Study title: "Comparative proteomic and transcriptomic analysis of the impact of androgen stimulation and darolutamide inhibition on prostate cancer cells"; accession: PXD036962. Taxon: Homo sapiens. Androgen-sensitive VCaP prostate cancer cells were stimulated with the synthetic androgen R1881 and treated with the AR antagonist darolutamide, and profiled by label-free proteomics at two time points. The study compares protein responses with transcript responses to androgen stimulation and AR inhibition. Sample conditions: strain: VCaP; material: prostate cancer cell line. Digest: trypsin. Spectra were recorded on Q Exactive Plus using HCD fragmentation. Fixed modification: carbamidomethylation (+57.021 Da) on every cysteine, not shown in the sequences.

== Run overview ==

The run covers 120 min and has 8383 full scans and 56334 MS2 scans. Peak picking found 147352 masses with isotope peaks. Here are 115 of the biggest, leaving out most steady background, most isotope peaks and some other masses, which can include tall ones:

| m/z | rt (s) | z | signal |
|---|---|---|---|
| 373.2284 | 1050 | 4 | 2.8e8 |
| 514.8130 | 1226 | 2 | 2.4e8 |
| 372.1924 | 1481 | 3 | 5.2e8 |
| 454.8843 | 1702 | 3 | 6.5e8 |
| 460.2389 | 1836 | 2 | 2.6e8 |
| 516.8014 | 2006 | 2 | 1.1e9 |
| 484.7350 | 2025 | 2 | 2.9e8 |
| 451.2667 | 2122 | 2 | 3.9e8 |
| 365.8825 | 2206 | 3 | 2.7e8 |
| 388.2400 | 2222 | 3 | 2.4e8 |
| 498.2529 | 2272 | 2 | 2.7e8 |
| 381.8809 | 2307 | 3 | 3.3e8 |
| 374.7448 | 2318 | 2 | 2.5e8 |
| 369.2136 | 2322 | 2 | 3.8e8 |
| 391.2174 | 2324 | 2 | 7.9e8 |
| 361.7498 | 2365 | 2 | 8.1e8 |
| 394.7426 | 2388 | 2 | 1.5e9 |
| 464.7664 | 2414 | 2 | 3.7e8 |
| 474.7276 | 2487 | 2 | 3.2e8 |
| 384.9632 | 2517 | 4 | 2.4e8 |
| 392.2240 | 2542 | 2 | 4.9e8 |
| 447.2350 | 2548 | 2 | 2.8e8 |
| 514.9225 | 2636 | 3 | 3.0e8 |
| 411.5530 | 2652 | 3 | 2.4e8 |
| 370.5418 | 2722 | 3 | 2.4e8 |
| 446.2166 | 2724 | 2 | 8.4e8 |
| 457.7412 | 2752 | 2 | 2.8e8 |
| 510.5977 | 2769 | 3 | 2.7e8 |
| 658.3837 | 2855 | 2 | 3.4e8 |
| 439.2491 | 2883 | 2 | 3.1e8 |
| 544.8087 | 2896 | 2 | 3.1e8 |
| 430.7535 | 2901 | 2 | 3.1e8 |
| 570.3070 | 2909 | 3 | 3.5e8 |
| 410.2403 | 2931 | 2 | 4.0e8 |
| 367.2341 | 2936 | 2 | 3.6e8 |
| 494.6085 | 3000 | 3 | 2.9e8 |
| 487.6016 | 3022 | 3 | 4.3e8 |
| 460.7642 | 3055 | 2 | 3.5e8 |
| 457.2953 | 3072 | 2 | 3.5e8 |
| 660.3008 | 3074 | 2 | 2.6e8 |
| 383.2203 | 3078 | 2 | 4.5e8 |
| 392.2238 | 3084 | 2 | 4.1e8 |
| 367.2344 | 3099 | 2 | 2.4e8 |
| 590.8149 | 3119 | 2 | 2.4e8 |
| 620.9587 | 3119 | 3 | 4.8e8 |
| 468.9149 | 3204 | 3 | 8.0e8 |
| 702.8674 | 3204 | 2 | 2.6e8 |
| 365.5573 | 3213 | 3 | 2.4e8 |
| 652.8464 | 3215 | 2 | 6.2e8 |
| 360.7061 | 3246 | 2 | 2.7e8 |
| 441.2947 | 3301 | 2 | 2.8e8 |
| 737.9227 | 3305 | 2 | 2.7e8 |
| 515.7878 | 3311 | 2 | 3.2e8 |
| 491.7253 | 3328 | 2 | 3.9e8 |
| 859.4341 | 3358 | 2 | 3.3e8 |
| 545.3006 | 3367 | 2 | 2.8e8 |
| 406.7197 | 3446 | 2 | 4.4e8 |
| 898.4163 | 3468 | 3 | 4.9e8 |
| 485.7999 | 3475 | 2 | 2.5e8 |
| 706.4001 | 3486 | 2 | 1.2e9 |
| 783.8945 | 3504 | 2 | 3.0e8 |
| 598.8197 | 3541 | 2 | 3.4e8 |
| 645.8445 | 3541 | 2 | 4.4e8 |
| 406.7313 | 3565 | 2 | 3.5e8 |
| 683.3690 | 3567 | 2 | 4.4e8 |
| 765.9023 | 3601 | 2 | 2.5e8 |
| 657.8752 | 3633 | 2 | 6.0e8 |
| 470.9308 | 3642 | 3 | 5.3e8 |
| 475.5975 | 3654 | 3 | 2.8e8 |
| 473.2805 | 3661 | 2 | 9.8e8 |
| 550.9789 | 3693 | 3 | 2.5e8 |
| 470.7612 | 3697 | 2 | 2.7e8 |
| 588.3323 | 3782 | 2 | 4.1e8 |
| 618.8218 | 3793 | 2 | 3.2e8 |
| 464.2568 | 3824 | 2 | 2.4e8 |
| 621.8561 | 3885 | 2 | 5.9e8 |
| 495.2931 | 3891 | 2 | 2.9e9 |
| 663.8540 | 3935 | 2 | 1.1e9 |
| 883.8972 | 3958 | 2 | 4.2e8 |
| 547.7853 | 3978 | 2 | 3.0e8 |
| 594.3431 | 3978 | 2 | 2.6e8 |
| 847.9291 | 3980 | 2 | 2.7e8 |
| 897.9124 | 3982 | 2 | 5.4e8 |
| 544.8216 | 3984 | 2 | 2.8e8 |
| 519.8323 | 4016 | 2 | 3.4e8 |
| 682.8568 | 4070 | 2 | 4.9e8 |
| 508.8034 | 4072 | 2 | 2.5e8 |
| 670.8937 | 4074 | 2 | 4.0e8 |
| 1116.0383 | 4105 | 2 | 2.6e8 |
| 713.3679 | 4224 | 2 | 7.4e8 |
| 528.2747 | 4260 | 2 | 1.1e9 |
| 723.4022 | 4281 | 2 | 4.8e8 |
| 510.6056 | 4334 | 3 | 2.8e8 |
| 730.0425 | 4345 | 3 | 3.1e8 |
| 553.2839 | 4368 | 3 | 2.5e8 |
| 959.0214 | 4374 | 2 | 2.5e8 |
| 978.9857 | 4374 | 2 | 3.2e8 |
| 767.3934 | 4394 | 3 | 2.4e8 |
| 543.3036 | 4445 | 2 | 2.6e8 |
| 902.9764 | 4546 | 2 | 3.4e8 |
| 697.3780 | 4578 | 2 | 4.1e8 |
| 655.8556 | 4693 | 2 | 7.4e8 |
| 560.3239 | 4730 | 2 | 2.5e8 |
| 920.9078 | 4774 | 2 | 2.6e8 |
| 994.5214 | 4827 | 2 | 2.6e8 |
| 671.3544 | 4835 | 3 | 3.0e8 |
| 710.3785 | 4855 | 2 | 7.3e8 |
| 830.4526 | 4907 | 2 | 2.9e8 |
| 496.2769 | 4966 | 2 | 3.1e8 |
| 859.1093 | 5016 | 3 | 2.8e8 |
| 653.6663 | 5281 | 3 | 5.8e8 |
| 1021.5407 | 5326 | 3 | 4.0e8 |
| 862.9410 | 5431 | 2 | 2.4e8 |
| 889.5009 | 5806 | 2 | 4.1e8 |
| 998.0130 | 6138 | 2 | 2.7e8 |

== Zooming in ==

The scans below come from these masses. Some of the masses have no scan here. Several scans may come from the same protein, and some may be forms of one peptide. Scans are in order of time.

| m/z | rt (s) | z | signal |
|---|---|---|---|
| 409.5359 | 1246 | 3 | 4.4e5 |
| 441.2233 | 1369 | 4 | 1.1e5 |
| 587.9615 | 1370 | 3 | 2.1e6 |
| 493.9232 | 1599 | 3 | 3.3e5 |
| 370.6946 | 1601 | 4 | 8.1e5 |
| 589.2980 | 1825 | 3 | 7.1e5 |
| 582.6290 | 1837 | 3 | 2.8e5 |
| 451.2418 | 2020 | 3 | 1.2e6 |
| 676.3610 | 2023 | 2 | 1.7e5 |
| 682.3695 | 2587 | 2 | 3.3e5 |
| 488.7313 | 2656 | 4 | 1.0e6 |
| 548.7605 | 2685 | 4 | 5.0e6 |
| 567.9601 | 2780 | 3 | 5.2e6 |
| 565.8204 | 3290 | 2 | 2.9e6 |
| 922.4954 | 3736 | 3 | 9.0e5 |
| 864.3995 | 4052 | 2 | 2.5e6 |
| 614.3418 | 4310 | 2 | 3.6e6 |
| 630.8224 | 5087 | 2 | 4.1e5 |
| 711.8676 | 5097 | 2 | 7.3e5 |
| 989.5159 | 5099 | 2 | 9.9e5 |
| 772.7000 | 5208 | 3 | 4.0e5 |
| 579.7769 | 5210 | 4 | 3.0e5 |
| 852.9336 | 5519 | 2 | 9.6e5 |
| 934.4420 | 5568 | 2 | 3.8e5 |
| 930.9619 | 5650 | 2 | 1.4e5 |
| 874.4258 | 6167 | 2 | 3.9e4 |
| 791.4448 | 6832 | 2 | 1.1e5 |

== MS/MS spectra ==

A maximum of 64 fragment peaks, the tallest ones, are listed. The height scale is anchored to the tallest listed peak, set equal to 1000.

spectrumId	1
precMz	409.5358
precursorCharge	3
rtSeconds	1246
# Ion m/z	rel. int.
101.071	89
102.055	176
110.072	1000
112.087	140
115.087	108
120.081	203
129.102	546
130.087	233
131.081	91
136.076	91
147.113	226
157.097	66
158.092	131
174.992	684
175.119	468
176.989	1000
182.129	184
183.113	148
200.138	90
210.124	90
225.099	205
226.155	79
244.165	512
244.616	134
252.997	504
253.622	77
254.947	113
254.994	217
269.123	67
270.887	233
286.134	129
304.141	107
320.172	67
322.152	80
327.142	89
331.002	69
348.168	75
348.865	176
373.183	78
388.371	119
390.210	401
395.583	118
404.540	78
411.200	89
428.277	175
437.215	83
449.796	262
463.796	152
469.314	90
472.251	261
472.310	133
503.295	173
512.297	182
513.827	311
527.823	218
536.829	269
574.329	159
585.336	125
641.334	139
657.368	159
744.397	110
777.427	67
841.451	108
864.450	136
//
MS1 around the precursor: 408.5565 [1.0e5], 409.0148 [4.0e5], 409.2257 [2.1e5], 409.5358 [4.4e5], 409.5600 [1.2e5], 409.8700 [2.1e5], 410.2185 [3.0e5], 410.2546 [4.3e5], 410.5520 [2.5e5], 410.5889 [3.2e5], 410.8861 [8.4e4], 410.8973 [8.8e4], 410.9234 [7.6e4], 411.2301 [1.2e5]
Peak annotations: y1 at 175.119, y3 at 390.210, y4 at 503.295, y5 at 574.329, b3 at 322.152, b5(2+) at 253.622, b6(2+) at 327.142, y1-17 at 158.092, y3-17 at 373.183, y6-64 at 657.368, y7-64 at 744.397, y8-64 at 841.451, b3-18 at 304.141, b5-18(2+) at 244.616, a2 at 157.097, imm. H at 110.072, imm. R-17 at 112.087
Peptide: PSHPSM[Oxidation]ALNTR (prob. 99%)
Protein: Chromodomain-helicase-DNA-binding protein 4 (CHD4, Q14839)

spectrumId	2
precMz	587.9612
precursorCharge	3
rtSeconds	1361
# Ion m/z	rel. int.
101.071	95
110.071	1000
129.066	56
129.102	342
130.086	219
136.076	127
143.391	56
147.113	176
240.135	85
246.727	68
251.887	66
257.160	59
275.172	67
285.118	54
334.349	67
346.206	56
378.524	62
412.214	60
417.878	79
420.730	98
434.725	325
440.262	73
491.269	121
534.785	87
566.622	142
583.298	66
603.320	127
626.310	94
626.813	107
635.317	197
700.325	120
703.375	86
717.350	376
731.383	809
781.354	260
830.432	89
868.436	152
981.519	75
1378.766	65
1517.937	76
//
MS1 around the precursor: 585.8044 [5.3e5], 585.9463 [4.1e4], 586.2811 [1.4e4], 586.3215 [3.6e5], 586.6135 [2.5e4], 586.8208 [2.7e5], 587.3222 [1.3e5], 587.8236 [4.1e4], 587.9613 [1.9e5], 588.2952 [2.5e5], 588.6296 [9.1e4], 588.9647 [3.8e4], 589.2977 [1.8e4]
Peak annotations: y1 at 147.113, y2 at 275.172, y3 at 346.206, y7 at 781.354, b4 at 440.262, b5 at 603.320, b6 at 731.383, b7 at 868.436, b7(2+) at 434.725, b8 at 981.519, b8(2+) at 491.269, b9(2+) at 534.785, b11(2+) at 635.317, y1-18 at 129.102, y1-17 at 130.086, y2-18 at 257.160, y7-64 at 717.350, y8-64 at 830.432, b10-17(2+) at 583.298, b11-18(2+) at 626.310, b11-17(2+) at 626.813, b12-17(2+) at 700.325, imm. Q at 101.071, imm. H at 110.071, imm. Y at 136.076
Peptide: RPVSYQHLSNSM[Oxidation]AQK (prob. 99%)
Protein: Zinc finger protein 217 (ZNF217, O75362)

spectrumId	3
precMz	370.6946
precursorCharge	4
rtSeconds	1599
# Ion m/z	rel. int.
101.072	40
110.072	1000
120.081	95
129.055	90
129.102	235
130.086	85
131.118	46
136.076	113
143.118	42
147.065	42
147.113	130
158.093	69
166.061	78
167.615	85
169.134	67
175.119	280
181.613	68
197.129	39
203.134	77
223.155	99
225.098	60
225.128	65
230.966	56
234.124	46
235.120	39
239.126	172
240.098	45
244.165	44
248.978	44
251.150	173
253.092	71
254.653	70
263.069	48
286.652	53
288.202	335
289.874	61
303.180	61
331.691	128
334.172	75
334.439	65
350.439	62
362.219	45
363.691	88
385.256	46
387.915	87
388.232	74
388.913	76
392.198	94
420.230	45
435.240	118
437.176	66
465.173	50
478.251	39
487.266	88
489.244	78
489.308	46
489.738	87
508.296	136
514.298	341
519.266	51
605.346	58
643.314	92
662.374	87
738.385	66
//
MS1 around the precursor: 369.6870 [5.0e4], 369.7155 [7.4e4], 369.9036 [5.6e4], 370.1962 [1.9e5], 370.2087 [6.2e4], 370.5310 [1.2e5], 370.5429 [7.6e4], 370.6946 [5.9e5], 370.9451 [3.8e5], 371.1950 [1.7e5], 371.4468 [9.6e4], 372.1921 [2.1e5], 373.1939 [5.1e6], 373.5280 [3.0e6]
Peak annotations: y1 at 175.119, y2 at 288.202, y3 at 435.240, y4(2+) at 286.652, y6(2+) at 363.691, y7(2+) at 420.230, y1-17 at 158.093, y4-64 at 508.296, y4-64(2+) at 254.653, y6-64 at 662.374, y6-64(2+) at 331.691, y7-64(2+) at 388.232, b3-17 at 362.219, b3-17(2+) at 181.613, b4-17(2+) at 239.126, imm. H at 110.072
Peptide: KLHDM[Oxidation]LGPHM[Oxidation]LR (prob. 99%)
Protein: Chromodomain-helicase-DNA-binding protein 4 (CHD4, Q14839)

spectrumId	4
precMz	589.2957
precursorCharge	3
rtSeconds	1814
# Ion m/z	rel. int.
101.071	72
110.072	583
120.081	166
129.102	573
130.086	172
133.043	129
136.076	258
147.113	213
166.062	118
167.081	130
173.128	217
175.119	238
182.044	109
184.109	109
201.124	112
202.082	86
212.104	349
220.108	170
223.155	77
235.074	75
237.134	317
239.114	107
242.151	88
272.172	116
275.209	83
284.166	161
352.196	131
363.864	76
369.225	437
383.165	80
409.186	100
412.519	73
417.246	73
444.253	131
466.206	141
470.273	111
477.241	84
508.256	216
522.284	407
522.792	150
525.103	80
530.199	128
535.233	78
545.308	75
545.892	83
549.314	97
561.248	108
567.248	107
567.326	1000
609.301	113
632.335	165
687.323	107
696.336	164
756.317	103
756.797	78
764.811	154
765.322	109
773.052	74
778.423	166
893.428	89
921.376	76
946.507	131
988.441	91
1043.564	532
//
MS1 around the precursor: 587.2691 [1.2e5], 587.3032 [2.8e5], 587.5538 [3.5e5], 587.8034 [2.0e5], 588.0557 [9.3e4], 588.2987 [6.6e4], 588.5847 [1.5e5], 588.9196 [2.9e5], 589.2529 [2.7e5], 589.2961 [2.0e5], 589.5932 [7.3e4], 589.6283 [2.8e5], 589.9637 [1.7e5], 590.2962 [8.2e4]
Peak annotations: y1 at 175.119, y2 at 272.172, y3 at 369.225, y4 at 470.273, y5 at 567.326, y5(2+) at 284.166, y7 at 778.423, y9 at 946.507, y10 at 1043.564, y10(2+) at 522.284, b2 at 201.124, y3-17 at 352.196, y5-18 at 549.314, a2 at 173.128, imm. C(cam) at 133.043
Peptide: ISCM[Oxidation]SKPPAPNPTPPR (prob. 99%)
Protein: Dual specificity mitogen-activated protein kinase kinase 3 (MAP2K3, P46734)

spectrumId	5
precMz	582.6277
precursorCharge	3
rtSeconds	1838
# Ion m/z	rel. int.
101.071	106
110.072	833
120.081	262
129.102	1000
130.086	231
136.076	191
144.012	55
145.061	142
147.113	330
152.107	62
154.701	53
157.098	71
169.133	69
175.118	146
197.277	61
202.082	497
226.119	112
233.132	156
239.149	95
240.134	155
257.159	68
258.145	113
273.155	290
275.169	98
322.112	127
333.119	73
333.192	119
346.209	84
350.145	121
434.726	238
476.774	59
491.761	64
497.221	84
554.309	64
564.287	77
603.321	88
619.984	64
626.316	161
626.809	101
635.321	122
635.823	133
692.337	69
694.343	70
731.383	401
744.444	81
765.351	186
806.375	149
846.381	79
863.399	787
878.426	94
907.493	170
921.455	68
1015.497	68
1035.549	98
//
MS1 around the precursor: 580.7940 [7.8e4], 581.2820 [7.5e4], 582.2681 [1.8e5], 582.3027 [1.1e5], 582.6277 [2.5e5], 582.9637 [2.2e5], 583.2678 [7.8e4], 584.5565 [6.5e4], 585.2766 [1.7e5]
Against scan 2, the neutral mass is about 16.00 Da lighter. Shared peaks include that scan's b5, b6, b7(2+), b11(2+), y1, y2 and y3. Shifted by that mass: scan 2's y7 to 765.351.
Peak annotations: y1 at 147.113, y2 at 275.169, y3 at 346.209, y5 at 564.287, y7 at 765.351, y9 at 1015.497, b5 at 603.321, b6 at 731.383, b7(2+) at 434.726, b11(2+) at 635.321, y1-18 at 129.102, y1-17 at 130.086, y2-18 at 257.159, y2-17 at 258.145, b11-18(2+) at 626.316, b11-17(2+) at 626.809, imm. Q at 101.071, imm. H at 110.072, imm. Y at 136.076, b11(2+) iso1 at 635.823
Peptide: RPVSYQHLSNSMAQK (prob. 99%)
Protein: Zinc finger protein 217 (ZNF217, O75362)

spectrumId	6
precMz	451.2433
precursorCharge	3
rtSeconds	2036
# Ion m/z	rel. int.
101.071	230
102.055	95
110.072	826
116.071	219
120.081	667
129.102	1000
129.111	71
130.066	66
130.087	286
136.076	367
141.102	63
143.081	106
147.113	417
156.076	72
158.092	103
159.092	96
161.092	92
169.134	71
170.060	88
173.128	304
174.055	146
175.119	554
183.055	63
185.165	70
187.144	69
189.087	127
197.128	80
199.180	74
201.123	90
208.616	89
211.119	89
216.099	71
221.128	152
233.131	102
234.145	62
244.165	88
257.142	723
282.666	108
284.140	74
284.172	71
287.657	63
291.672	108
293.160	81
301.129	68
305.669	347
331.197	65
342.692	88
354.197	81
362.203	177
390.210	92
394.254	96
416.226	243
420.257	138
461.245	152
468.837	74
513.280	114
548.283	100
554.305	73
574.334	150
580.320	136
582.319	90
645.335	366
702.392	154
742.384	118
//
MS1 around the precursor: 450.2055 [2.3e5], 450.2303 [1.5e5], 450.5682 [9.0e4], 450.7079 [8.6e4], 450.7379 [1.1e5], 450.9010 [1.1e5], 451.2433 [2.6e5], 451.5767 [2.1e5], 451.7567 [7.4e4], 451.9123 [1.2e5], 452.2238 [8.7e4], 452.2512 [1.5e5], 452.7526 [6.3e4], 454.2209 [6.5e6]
Peak annotations: y1 at 147.113, y3 at 362.203, y4 at 548.283, y5 at 645.335, y6 at 742.384, y10(2+) at 582.319, b2 at 189.087, b4 at 416.226, b4(2+) at 208.616, b5 at 513.280, b5(2+) at 257.142, b6(2+) at 305.669, b7(2+) at 354.197, y1-18 at 129.102, y1-17 at 130.087, a2 at 161.092, imm. Q at 101.071, imm. W at 159.092
Peptide: STARPPPPWSQK (prob. 99%)
Protein: Protein SCO1 homolog, mitochondrial (SCO1, O75880)

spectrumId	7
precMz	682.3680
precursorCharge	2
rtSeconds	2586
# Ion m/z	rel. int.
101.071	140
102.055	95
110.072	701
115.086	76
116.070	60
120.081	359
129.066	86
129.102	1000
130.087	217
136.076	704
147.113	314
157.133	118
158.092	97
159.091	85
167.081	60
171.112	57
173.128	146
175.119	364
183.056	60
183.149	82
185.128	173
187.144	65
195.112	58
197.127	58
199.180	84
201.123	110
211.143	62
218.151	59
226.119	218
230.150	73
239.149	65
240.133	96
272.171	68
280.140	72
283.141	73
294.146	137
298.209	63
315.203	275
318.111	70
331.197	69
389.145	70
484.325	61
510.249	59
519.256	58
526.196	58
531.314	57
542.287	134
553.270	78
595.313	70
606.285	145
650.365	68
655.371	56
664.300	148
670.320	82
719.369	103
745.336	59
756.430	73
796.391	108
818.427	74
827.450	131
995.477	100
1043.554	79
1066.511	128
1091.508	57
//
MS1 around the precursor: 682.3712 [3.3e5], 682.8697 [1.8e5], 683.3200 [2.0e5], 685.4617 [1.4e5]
Peak annotations: y1 at 147.113, y2 at 294.146, y5 at 595.313, y1-18 at 129.102, y1-17 at 130.087, y2-64 at 230.150, y5-64 at 531.314, y9-17(2+) at 510.249, b2-18 at 239.149, b2-17 at 240.133, prec-64(2+) at 650.365, imm. Q at 101.071
Peptide: KQANDLVSTLM[Oxidation]K (prob. 70%)
Protein: Unconventional myosin-Ie (MYO1E, Q12965), if the peptide is right

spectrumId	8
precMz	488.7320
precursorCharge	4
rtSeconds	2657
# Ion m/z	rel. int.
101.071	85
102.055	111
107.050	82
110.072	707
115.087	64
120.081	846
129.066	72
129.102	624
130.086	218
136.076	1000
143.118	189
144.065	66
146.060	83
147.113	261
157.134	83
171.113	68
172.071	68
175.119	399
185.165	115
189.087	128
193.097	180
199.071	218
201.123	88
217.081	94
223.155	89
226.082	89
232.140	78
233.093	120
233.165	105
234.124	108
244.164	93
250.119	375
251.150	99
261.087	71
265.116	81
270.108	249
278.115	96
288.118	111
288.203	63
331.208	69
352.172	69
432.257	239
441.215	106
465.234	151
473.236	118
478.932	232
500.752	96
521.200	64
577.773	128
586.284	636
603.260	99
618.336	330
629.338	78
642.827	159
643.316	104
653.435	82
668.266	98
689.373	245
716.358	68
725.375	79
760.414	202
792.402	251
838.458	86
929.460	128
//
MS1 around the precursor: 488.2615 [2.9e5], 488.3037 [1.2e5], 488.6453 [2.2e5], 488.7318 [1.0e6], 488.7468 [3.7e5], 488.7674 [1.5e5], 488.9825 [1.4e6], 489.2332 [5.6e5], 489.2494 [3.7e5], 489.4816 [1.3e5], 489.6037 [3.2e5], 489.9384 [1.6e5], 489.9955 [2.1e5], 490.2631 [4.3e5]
Peak annotations: y1 at 147.113, y4 at 473.236, y5 at 629.338, y6 at 792.402, y7 at 929.460, y7(2+) at 465.234, y8(2+) at 500.752, y10(2+) at 586.284, y11(2+) at 642.827, y12(2+) at 716.358, b2 at 278.115, b4 at 521.200, b5 at 668.266, y1-18 at 129.102, y1-17 at 130.086, y10-17(2+) at 577.773, b2-17 at 261.087, a2 at 250.119, int. IG-28 at 143.118, int. IG at 171.113, int. GN at 172.071, imm. E at 102.055, imm. H at 110.072, imm. F at 120.081, imm. Y at 136.076
Peptide: NYENFIGNAHYRPNDK (prob. 99%)
Protein: Zinc finger protein 217 (ZNF217, O75362)

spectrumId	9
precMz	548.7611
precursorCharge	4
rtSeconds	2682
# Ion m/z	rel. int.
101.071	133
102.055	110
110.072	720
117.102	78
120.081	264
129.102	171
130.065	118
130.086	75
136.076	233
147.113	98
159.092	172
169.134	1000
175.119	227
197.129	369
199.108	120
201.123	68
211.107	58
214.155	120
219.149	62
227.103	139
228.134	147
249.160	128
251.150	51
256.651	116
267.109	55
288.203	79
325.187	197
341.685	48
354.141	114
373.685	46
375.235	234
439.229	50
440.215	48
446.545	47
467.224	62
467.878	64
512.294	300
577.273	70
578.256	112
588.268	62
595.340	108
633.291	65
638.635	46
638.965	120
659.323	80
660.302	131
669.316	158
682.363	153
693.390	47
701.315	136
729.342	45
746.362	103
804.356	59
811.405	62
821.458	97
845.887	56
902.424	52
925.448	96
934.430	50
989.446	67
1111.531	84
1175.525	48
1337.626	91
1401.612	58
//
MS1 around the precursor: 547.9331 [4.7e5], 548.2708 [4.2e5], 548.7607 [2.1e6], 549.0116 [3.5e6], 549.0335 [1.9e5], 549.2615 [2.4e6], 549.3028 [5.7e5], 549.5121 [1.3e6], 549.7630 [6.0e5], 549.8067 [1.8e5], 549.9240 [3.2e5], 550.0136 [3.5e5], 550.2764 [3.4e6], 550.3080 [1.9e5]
Peak annotations: y1 at 175.119, y2 at 288.203, y3 at 375.235, y4 at 512.294, y4(2+) at 256.651, y6 at 746.362, y6(2+) at 373.685, y8 at 989.446, y9 at 1175.525, y9(2+) at 588.268, y11 at 1401.612, y11(2+) at 701.315, y11(3+) at 467.878, y15(2+) at 934.430, b2 at 197.129, b3 at 325.187, y6-64 at 682.363, y6-17 at 729.342, y6-64(2+) at 341.685, y7-64 at 811.405, y8-64 at 925.448, y9-64 at 1111.531, y11-64 at 1337.626, y11-64(2+) at 669.316, y15-64(2+) at 902.424, a2 at 169.134, int. PE-28 at 199.108, int. LS at 201.123, int. PE at 227.103, int. VQ at 228.134, int. EH at 267.109, int. SEH at 354.141, int. LSEH at 467.224, imm. Q at 101.071, imm. E at 102.055, imm. H at 110.072, imm. W at 159.092
Peptide: PVQLSEHPEWNESM[Oxidation]HSLR (prob. 99%)
Protein: Soluble calcium-activated nucleotidase 1 (CANT1, Q8WVQ1)

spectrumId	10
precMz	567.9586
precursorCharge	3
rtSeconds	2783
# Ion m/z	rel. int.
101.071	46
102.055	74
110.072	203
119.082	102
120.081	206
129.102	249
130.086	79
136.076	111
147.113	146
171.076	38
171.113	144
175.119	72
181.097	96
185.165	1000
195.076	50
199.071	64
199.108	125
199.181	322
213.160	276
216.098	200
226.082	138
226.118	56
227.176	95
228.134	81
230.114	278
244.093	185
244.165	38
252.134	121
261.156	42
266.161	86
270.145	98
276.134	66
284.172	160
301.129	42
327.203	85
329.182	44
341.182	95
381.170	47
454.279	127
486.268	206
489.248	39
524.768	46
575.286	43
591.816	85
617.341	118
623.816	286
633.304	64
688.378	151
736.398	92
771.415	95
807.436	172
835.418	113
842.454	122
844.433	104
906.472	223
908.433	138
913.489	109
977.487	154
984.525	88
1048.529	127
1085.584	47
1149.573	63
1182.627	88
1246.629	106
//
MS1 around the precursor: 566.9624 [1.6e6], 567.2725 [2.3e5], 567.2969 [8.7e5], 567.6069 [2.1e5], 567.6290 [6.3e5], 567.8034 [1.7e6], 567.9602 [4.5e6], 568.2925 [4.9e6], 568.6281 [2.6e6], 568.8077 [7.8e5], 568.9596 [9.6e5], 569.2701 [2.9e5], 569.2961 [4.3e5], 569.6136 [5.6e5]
Peak annotations: y1 at 147.113, y2 at 284.172, y4 at 454.279, y5 at 617.341, y6 at 688.378, y7 at 835.418, y9 at 977.487, y9(2+) at 489.248, y10 at 1048.529, y10(2+) at 524.768, y11 at 1149.573, y11(2+) at 575.286, y12 at 1246.629, y12(2+) at 623.816, b2 at 213.160, b3 at 327.203, y1-18 at 129.102, y1-17 at 130.086, y2-18 at 266.161, y7-64 at 771.415, y8-64 at 842.454, y9-64 at 913.489, y10-64 at 984.525, y12-64 at 1182.627, y12-64(2+) at 591.816, a2 at 185.165, int. GL at 171.113, int. PT-18 at 181.097, int. PT at 199.108, int. NE-28 at 216.098, int. NE-18 at 226.082, int. IN at 228.134, int. NE at 244.093, int. PTA-18 at 252.134, int. PTA at 270.145, int. PTAA at 341.182, imm. E at 102.055, imm. H at 110.072, imm. Y at 136.076
Peptide: VINEPTAAAM[Oxidation]AYGLHK (prob. 99%)
Protein: Heat shock 70 kDa protein 13 (HSPA13, P48723)

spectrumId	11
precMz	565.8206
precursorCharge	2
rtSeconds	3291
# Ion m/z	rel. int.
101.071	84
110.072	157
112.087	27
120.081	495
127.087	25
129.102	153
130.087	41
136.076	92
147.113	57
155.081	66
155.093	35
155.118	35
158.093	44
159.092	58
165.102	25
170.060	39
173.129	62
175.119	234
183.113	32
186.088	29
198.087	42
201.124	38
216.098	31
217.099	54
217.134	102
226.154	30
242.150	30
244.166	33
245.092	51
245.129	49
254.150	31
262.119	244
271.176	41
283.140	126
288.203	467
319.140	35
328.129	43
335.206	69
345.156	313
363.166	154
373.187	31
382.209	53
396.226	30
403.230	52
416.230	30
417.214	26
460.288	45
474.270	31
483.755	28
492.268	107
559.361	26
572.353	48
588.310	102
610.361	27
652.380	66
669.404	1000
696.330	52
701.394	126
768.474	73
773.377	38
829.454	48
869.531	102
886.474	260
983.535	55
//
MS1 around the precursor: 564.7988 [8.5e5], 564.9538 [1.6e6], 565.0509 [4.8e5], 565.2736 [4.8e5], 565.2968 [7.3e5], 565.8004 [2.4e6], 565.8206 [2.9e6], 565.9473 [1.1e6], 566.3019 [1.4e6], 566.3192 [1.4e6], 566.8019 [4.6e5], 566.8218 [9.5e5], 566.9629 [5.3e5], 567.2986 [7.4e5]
Peak annotations: y1 at 175.119, y2 at 288.203, y5 at 572.353, y6 at 669.404, y6(2+) at 335.206, y7 at 768.474, b2 at 262.119, b3 at 363.166, y1-17 at 158.093, y2-17 at 271.176, y6-17 at 652.380, b2-17 at 245.092, b3-18 at 345.156, int. PG-28 at 127.087, int. PG at 155.081, int. TV-28 at 173.129, int. TV-18 at 183.113, int. NT-18 at 198.087, int. TV at 201.124, int. NT at 216.098, int. QL at 242.150, int. VPG at 254.150, int. PGVQ at 382.209, imm. Q at 101.071, imm. R-17 at 112.087, imm. F at 120.081
Peptide: FNTVPGVQLR (prob. 99%)
Protein: Protein O-linked-mannose beta-1,2-N-acetylglucosaminyltransferase 1 (POMGNT1, Q8WZA1)
Apparently also in the isolation window: FPGQLNADLR, 2+, precursor 565.80. Ions: b2 at 245.129, y3 at 403.230, y4 at 474.270, y5 at 588.310, y6 at 701.394, y7 at 829.454, y8 at 886.474

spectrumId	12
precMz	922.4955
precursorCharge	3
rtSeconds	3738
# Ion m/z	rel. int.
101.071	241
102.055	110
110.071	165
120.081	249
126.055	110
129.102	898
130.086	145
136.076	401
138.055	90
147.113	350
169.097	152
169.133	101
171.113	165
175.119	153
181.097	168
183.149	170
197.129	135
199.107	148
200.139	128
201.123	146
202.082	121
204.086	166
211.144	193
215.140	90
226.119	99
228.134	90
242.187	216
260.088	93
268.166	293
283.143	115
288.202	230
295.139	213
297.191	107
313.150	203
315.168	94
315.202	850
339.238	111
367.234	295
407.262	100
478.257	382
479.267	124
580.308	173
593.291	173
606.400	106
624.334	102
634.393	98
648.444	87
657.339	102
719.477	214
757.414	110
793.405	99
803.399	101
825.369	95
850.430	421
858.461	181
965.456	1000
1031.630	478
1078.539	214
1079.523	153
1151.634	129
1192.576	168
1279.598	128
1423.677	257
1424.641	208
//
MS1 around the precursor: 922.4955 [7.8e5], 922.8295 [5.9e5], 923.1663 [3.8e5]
Peak annotations: y1 at 147.113, y3 at 315.202, y5 at 593.291, y7 at 793.405, y8 at 850.430, y9 at 965.456, y10 at 1078.539, y11 at 1192.576, y12 at 1279.598, y14 at 1423.677, b2 at 242.187, b3 at 339.238, b6 at 648.444, b7 at 719.477, b10 at 1031.630, y1-18 at 129.102, y1-17 at 130.086, y2-18 at 200.139, y2-17 at 201.123, y3-18 at 297.191, int. AP at 169.097, int. PV-28 at 169.133, int. VA at 171.113, int. PT-18 at 181.097, int. PL-28 at 183.149, int. PV at 197.129, int. PT at 199.107, int. SN at 202.082, int. PL at 211.144, int. TL at 215.140, int. QP at 226.119, int. NI at 228.134, int. N[Deamidated]GS at 260.088, int. PVA at 268.166, int. PSQ-18 at 295.139, int. PSQ at 313.150, int. SNI at 315.168, int. PLPV at 407.262, int. PVAPSQ at 580.308, int. PSQPTL at 624.334, imm. Q at 101.071, imm. Y at 136.076
Peptide: LKPLPVAPSQPTLGSSNIN[Deamidated]GSIDYPAK (prob. 99%)
Protein: Zinc finger protein 217 (ZNF217, O75362)

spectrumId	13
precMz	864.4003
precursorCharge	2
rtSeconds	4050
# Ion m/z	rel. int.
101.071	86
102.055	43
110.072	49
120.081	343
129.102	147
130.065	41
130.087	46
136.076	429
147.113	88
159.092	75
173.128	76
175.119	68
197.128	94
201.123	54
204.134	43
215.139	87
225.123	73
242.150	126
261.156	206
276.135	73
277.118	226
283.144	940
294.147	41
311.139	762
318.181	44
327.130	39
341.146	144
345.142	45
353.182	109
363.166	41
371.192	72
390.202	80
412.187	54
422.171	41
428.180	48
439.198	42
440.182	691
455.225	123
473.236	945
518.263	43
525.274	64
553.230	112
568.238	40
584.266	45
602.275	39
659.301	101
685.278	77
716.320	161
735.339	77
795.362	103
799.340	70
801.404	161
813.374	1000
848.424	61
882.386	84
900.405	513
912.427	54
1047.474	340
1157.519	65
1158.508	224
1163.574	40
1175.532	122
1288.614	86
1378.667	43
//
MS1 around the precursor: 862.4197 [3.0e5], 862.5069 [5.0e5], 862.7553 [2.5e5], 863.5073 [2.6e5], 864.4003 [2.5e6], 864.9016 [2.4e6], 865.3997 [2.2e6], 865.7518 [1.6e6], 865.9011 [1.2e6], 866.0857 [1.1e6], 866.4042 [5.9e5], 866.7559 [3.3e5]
Peak annotations: y1 at 147.113, y2 at 204.134, y3 at 261.156, y5 at 473.236, y6 at 602.275, y7 at 659.301, y8 at 716.320, y9 at 813.374, y10 at 900.405, y11 at 1047.474, y12 at 1175.532, y13 at 1288.614, b2 at 311.139, b3 at 440.182, y1-18 at 129.102, y1-17 at 130.087, y5-18 at 455.225, y6-18 at 584.266, y9-18 at 795.362, y12-18 at 1157.519, y12-17 at 1158.508, b3-18 at 422.171, a2 at 283.144, a3 at 412.187, int. IQ at 242.150, int. QF at 276.135, int. FE at 277.118, int. PDGG at 327.130, int. PGGE at 341.146, int. EIQ-18 at 353.182, int. QFS at 363.166, int. EIQ at 371.192, int. FEI at 390.202, int. FEIQ at 518.263, imm. Q at 101.071, imm. E at 102.055, imm. F at 120.081, imm. Y at 136.076
Peptide: YFEIQFSPGGEPDGGK (prob. 99%)
Protein: Unconventional myosin-Ie (MYO1E, Q12965)

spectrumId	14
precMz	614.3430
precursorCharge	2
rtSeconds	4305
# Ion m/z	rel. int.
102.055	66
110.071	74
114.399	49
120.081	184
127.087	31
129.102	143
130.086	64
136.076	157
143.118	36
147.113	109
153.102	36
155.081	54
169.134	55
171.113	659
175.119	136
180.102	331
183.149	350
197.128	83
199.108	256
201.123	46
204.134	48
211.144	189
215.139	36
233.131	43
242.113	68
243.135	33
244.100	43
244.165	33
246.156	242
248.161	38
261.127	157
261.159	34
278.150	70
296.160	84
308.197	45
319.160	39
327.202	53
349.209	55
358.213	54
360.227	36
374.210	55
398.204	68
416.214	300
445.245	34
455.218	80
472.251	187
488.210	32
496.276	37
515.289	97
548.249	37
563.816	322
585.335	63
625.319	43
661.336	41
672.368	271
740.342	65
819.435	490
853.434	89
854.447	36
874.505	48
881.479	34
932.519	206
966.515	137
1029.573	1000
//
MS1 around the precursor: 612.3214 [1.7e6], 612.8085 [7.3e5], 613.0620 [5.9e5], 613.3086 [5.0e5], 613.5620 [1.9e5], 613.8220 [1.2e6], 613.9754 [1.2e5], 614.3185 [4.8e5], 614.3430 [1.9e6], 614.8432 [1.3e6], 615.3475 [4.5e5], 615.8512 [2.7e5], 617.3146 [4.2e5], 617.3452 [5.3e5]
Peak annotations: y1 at 175.119, y2 at 246.156, y4 at 472.251, y5 at 585.335, y6 at 672.368, y7 at 819.435, y8 at 932.519, y9 at 1029.573, y9(2+) at 515.289, y10(2+) at 563.816, b2 at 199.108, b3 at 296.160, b3-18 at 278.150, a2 at 171.113, int. PL-28 at 183.149, int. SL at 201.123, int. PL at 211.144, int. LF at 261.159, int. PPL at 308.197, int. PLF at 358.213, int. PLFS at 445.245, imm. E at 102.055, imm. F at 120.081
Peptide: TPPLFSLPEAR (prob. 99%)
Protein: THO complex subunit 1 (THOC1, Q96FV9)

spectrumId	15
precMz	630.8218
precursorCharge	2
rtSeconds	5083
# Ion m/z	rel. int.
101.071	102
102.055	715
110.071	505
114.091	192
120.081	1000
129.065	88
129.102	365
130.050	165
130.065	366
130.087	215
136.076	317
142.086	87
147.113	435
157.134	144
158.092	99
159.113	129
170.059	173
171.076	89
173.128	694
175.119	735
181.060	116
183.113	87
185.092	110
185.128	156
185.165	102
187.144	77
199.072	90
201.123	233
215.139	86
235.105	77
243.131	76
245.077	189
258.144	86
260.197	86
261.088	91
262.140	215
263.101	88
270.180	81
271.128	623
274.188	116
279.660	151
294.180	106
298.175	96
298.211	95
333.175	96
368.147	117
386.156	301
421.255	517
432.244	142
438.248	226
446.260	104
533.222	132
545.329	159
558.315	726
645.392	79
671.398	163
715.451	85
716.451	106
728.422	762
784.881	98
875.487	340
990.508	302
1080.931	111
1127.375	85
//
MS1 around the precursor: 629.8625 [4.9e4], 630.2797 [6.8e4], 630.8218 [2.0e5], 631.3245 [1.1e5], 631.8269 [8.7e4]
Peak annotations: y1 at 175.119, y2 at 274.188, y3 at 421.255, y4 at 558.315, y5 at 671.398, y6 at 728.422, y7 at 875.487, y7(2+) at 438.248, y8 at 990.508, b1 at 142.086, b2 at 271.128, b3 at 386.156, b4 at 533.222, y1-17 at 158.092, b3-18 at 368.147, a1 at 114.091, a2 at 243.131, int. ED at 245.077, int. DF at 263.101, imm. E at 102.055, imm. H at 110.071, imm. F at 120.081
Peptide: [Formyl]-IEDFGLHFVR (prob. 90%)
Protein: Inositol polyphosphate 5-phosphatase K (INPP5K, Q9BT40)

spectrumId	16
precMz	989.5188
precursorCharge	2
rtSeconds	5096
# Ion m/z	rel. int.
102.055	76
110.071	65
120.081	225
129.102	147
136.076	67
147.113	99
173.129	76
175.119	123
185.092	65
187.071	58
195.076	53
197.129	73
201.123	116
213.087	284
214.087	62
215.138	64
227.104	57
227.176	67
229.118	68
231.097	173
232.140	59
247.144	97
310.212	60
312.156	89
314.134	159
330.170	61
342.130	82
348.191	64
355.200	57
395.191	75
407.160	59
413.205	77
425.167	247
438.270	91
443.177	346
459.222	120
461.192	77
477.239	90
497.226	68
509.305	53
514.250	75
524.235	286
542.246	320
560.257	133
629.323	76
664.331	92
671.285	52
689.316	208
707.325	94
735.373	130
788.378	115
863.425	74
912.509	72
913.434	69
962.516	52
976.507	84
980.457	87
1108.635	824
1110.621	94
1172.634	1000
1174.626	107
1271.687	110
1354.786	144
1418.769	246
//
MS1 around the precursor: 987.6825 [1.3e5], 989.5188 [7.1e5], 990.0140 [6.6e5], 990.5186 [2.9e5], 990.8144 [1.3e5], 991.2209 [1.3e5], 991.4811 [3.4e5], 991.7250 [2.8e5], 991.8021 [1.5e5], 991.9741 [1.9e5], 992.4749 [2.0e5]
Peak annotations: y1 at 147.113, y6 at 664.331, y7 at 735.373, y8 at 863.425, y9 at 976.507, y11 at 1172.634, y12 at 1271.687, y13 at 1418.769, b2 at 231.097, b4 at 461.192, b5 at 560.257, b6 at 707.325, y1-18 at 129.102, y9-64 at 912.509, y11-64 at 1108.635, b2-18 at 213.087, b3-18 at 342.130, b4-18 at 443.177, b5-18 at 542.246, b6-18 at 689.316, b7-18 at 788.378, a1 at 102.055, int. TV-28 at 173.129, int. VP at 197.129, int. TV at 201.123, int. VF at 247.144, int. PVI at 310.212, int. TVF at 348.191, int. PVIQ at 438.270, int. PVIQA at 509.305, imm. F at 120.081
Peptide: ETETVFVPVIQAGM[Oxidation]EALK (prob. 99%)
Protein: Protein transport protein Sec24C (SEC24C, P53992)

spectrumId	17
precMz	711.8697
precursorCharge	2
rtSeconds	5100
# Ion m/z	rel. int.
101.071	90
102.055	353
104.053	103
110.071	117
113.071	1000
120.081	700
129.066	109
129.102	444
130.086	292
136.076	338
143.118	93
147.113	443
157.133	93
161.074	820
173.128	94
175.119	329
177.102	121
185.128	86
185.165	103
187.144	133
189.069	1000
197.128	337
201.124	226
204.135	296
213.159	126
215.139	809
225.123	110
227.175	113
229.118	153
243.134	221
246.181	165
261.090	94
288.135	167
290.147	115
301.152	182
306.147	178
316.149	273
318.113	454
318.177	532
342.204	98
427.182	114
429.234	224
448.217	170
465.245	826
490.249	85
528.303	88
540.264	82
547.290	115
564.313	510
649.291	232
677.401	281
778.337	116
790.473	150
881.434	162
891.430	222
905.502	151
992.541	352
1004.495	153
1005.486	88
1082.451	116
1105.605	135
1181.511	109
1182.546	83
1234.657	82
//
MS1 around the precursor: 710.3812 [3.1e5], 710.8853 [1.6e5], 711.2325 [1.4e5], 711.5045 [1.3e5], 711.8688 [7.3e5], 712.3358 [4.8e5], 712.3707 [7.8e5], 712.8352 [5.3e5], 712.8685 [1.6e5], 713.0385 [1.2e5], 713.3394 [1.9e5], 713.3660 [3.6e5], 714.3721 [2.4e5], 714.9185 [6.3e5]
Peak annotations: y1 at 147.113, y2 at 204.135, y3 at 318.177, y4 at 465.245, y5 at 564.313, y6 at 677.401, y7 at 790.473, y8 at 905.502, y9 at 992.541, y10 at 1105.605, y11 at 1234.657, b2 at 189.069, b3 at 318.113, y1-18 at 129.102, y1-17 at 130.086, y3-17 at 301.152, y4-17 at 448.217, y5-17 at 547.290, a2 at 161.074, int. LS-28 at 173.128, int. IV-28 at 185.165, int. LS at 201.124, int. IV at 213.159, int. EL-28 at 215.139, int. EL-18 at 225.123, int. LI at 227.175, int. DL at 229.118, int. EL at 243.134, int. ME at 261.090, int. LSD at 316.149, int. DLI at 342.204, int. LSDL at 429.234, imm. E at 102.055, imm. M at 104.053, imm. F at 120.081
Peptide: GMELSDLIVFNGK (prob. 99%)
Protein: Soluble calcium-activated nucleotidase 1 (CANT1, Q8WVQ1)

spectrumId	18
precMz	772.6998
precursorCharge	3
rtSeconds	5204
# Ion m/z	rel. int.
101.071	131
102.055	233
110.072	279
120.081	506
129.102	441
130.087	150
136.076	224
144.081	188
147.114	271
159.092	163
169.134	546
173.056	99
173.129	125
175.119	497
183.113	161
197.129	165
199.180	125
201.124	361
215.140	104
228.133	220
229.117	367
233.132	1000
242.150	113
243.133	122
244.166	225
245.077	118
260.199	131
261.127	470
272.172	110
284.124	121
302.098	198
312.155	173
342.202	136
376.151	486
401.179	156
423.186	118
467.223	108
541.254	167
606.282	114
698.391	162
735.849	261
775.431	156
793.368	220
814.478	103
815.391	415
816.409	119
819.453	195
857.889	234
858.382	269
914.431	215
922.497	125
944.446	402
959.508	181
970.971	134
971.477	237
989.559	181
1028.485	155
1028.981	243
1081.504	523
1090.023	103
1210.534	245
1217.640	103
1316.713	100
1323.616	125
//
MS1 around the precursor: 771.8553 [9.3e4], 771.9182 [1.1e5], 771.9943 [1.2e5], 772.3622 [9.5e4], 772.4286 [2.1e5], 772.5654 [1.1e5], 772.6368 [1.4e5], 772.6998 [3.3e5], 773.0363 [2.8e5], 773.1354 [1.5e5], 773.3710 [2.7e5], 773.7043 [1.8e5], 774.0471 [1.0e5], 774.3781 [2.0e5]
Peak annotations: y1 at 175.119, y3 at 467.223, y6 at 815.391, y7 at 944.446, y8 at 1081.504, y8(2+) at 541.254, y9 at 1210.534, y10 at 1323.616, y11(2+) at 735.849, y12(2+) at 793.368, y13(2+) at 857.889, y14(2+) at 914.431, y15(2+) at 970.971, y16(2+) at 1028.485, b2 at 261.127, b3 at 376.151, b2-64 at 197.129, b3-64 at 312.155, a2 at 233.132, int. LD-28 at 201.124, int. LE-28 at 215.140, int. LD at 229.117, int. LE at 243.133, int. ED at 245.077, int. LDL at 342.202, imm. E at 102.055, imm. H at 110.072, imm. F at 120.081, imm. Y at 136.076, y15(2+) iso1 at 971.477, y16(2+) iso1 at 1028.981
Peptide: M[Oxidation]LDLLEDFLEHEGYKYER (prob. 99%)
Protein: Chromodomain-helicase-DNA-binding protein 4 (CHD4, Q14839)

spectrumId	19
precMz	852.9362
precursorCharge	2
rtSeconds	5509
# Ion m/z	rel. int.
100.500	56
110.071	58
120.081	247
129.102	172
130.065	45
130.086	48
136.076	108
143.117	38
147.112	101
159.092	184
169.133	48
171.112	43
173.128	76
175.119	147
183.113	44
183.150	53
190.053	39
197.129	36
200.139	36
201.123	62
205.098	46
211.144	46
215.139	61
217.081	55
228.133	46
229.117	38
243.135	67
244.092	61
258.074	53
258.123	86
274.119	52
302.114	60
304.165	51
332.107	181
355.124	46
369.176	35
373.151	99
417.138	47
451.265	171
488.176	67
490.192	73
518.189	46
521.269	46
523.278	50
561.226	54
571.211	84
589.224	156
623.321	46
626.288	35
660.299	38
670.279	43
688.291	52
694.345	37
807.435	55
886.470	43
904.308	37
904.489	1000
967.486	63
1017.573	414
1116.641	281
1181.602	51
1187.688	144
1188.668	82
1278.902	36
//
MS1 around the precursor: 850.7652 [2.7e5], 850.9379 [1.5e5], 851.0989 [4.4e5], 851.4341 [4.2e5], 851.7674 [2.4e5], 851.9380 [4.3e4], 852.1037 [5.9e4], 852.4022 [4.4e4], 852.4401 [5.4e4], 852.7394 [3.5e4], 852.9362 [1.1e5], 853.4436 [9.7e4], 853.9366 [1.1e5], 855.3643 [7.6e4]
Peak annotations: y1 at 175.119, y3 at 451.265, y5 at 623.321, y6 at 694.345, y7 at 807.435, y8 at 904.489, y9 at 1017.573, y10 at 1116.641, y11 at 1187.688, b2 at 217.081, b3 at 332.107, b4 at 518.189, b5 at 589.224, b6 at 688.291, y8-18 at 886.470, b5-18 at 571.211, b6-18 at 670.279, a4 at 490.192, a5 at 561.226, a6 at 660.299, int. AV-28 at 143.117, int. AV at 171.112, int. LP-28 at 183.150, int. LP at 211.144, int. AGD at 244.092, int. WA at 258.123, int. DW-28 at 274.119, int. DW at 302.114, int. DWA at 373.151, int. DDW at 417.138, int. DDWA at 488.176, imm. Y at 136.076, imm. W at 159.092
Peptide: TDDWAVLPLAGDYLR (prob. 99%)
Protein: AP-5 complex subunit beta-1 (AP5B1, Q2VPB7)

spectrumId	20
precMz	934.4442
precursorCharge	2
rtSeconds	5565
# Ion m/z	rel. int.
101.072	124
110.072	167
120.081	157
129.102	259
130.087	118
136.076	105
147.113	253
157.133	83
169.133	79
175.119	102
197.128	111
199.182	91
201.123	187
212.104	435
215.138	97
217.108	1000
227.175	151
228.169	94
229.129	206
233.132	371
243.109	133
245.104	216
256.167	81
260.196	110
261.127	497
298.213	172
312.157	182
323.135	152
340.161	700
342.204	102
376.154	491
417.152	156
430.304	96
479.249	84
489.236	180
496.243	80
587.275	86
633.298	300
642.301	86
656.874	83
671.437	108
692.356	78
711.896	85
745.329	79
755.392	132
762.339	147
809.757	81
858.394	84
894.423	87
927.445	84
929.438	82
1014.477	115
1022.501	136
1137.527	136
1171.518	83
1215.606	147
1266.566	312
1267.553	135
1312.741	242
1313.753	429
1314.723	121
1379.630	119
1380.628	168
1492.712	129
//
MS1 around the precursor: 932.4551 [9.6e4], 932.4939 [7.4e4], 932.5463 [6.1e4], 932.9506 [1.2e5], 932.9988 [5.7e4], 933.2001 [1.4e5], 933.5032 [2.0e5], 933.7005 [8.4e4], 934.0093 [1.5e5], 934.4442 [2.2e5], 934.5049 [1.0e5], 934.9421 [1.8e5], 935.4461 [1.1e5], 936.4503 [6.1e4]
Against scan 18, the neutral mass is about 448.20 Da lighter. Shared peaks include that scan's b2 and b3. Shifted by that mass: that scan's y7 to 496.243 (y4 here), y8 to 633.298 (y5 here), y9 to 762.339 (y6 here).
Peak annotations: y1 at 147.113, y4 at 496.243, y5 at 633.298, y6 at 762.339, y8 at 1022.501, y9 at 1137.527, y10 at 1266.566, y11 at 1379.630, y12 at 1492.712, b2 at 261.127, b3 at 376.154, b4 at 489.236, y1-18 at 129.102, y1-17 at 130.087, y6-17 at 745.329, y7-17 at 858.394, b2-64 at 197.128, b3-64 at 312.157, a2 at 233.132, int. LDL at 342.204, imm. H at 110.072, imm. F at 120.081, imm. Y at 136.076, y11 iso1 at 1380.628
Peptide: M[Oxidation]LDLLEDFLEHEGYK (prob. 99%)
Protein: Chromodomain-helicase-DNA-binding protein 4 (CHD4, Q14839)

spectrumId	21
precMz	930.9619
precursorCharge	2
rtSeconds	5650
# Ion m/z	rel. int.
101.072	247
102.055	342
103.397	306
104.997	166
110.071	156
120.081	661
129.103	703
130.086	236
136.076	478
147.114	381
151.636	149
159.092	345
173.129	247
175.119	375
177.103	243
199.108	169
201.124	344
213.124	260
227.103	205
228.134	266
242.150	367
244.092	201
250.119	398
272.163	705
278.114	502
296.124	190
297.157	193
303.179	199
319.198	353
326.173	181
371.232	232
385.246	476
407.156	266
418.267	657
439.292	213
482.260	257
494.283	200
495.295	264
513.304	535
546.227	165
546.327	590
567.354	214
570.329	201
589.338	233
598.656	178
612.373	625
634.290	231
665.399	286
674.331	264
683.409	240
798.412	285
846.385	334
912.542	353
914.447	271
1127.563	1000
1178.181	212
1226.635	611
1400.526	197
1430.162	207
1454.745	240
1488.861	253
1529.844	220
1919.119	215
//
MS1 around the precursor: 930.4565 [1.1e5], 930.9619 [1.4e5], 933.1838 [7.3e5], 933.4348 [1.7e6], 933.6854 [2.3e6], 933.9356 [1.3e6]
Peak annotations: none made
Peptide: unknown

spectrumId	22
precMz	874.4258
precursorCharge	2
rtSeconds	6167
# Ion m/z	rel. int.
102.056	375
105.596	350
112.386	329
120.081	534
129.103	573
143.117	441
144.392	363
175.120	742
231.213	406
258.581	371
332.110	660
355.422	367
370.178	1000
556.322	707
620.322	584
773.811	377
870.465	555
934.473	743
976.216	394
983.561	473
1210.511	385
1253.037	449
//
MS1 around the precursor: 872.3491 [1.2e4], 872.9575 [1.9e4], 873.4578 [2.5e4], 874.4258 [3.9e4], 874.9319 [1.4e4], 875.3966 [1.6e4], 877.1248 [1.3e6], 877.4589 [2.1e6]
Peak annotations: none made
Peptide: no peptide assigned

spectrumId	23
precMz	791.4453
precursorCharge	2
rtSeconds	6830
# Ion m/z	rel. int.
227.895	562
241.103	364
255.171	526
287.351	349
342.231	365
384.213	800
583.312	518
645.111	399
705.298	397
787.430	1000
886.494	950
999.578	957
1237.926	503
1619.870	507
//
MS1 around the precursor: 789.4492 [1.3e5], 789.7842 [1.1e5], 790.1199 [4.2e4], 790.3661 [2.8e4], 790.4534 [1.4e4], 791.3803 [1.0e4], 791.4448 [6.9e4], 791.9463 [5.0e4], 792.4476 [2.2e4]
Peak annotations: y6 at 787.430, y7 at 886.494, y8 at 999.578, b2 at 255.171, b3 at 384.213, b5 at 583.312
Peptide: [Formyl]-LLEQALVIEEQLR (prob. 40%)
Protein: Chromodomain-helicase-DNA-binding protein 4 (CHD4, Q14839) (or a close relative), if the peptide is right

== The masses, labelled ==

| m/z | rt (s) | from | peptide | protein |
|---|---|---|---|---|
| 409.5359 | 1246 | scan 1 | PSHPSM[Oxidation]ALNTR | CHD4 |
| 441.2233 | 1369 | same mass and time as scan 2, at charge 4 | RPVSYQHLSNSM[Oxidation]AQK | ZNF217 |
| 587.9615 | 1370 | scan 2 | RPVSYQHLSNSM[Oxidation]AQK | ZNF217 |
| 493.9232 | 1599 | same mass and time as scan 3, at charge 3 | KLHDM[Oxidation]LGPHM[Oxidation]LR | CHD4 |
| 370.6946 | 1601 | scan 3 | KLHDM[Oxidation]LGPHM[Oxidation]LR | CHD4 |
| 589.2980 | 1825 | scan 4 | ISCM[Oxidation]SKPPAPNPTPPR | MAP2K3 |
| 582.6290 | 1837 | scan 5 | RPVSYQHLSNSMAQK | ZNF217 |
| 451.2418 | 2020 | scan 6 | STARPPPPWSQK | SCO1 |
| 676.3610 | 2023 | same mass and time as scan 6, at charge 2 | STARPPPPWSQK | SCO1 |
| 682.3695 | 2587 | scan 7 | KQANDLVSTLM[Oxidation]K (uncertain) | MYO1E, if the peptide is right |
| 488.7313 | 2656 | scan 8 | NYENFIGNAHYRPNDK | ZNF217 |
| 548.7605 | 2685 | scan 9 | PVQLSEHPEWNESM[Oxidation]HSLR | CANT1 |
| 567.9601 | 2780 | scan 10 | VINEPTAAAM[Oxidation]AYGLHK | HSPA13 |
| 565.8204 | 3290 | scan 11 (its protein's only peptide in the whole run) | FNTVPGVQLR | POMGNT1 (rests on one peptide) |
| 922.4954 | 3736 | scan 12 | LKPLPVAPSQPTLGSSNIN[Deamidated]GSIDYPAK | ZNF217 |
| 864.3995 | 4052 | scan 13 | YFEIQFSPGGEPDGGK | MYO1E |
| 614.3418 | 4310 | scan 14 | TPPLFSLPEAR | THOC1 |
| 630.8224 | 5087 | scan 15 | [Formyl]-IEDFGLHFVR | INPP5K |
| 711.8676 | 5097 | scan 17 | GMELSDLIVFNGK | CANT1 |
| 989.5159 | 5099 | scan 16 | ETETVFVPVIQAGM[Oxidation]EALK | SEC24C |
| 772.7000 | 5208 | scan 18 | M[Oxidation]LDLLEDFLEHEGYKYER | CHD4 |
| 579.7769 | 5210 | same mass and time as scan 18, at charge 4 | M[Oxidation]LDLLEDFLEHEGYKYER | CHD4 |
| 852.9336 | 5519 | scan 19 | TDDWAVLPLAGDYLR | AP5B1 |
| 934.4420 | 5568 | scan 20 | M[Oxidation]LDLLEDFLEHEGYK | CHD4 |
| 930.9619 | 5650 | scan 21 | unknown | - |
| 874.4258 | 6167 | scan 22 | unknown | - |
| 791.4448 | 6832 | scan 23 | [Formyl]-LLEQALVIEEQLR (only a guess) | CHD4 (or a close relative), if the peptide is right |

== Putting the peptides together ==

- Scans 1, 3, 18 and 20: 4 peptides of Chromodomain-helicase-DNA-binding protein 4 (CHD4, Q14839). These scans cover residues 945-956, 1078-1095 and 1811-1821 of its 1912 residues. Scan 23 may belong here too.
- Scans 2, 5, 8 and 12: 3 peptides of Zinc finger protein 217 (ZNF217, O75362). These scans cover residues 861-887, 1015-1029 and 1031-1046 of its 1048 residues.
- Scans 9 and 17: 2 peptides of Soluble calcium-activated nucleotidase 1 (CANT1, Q8WVQ1). These scans cover residues 2-19 and 164-176 of its 401 residues.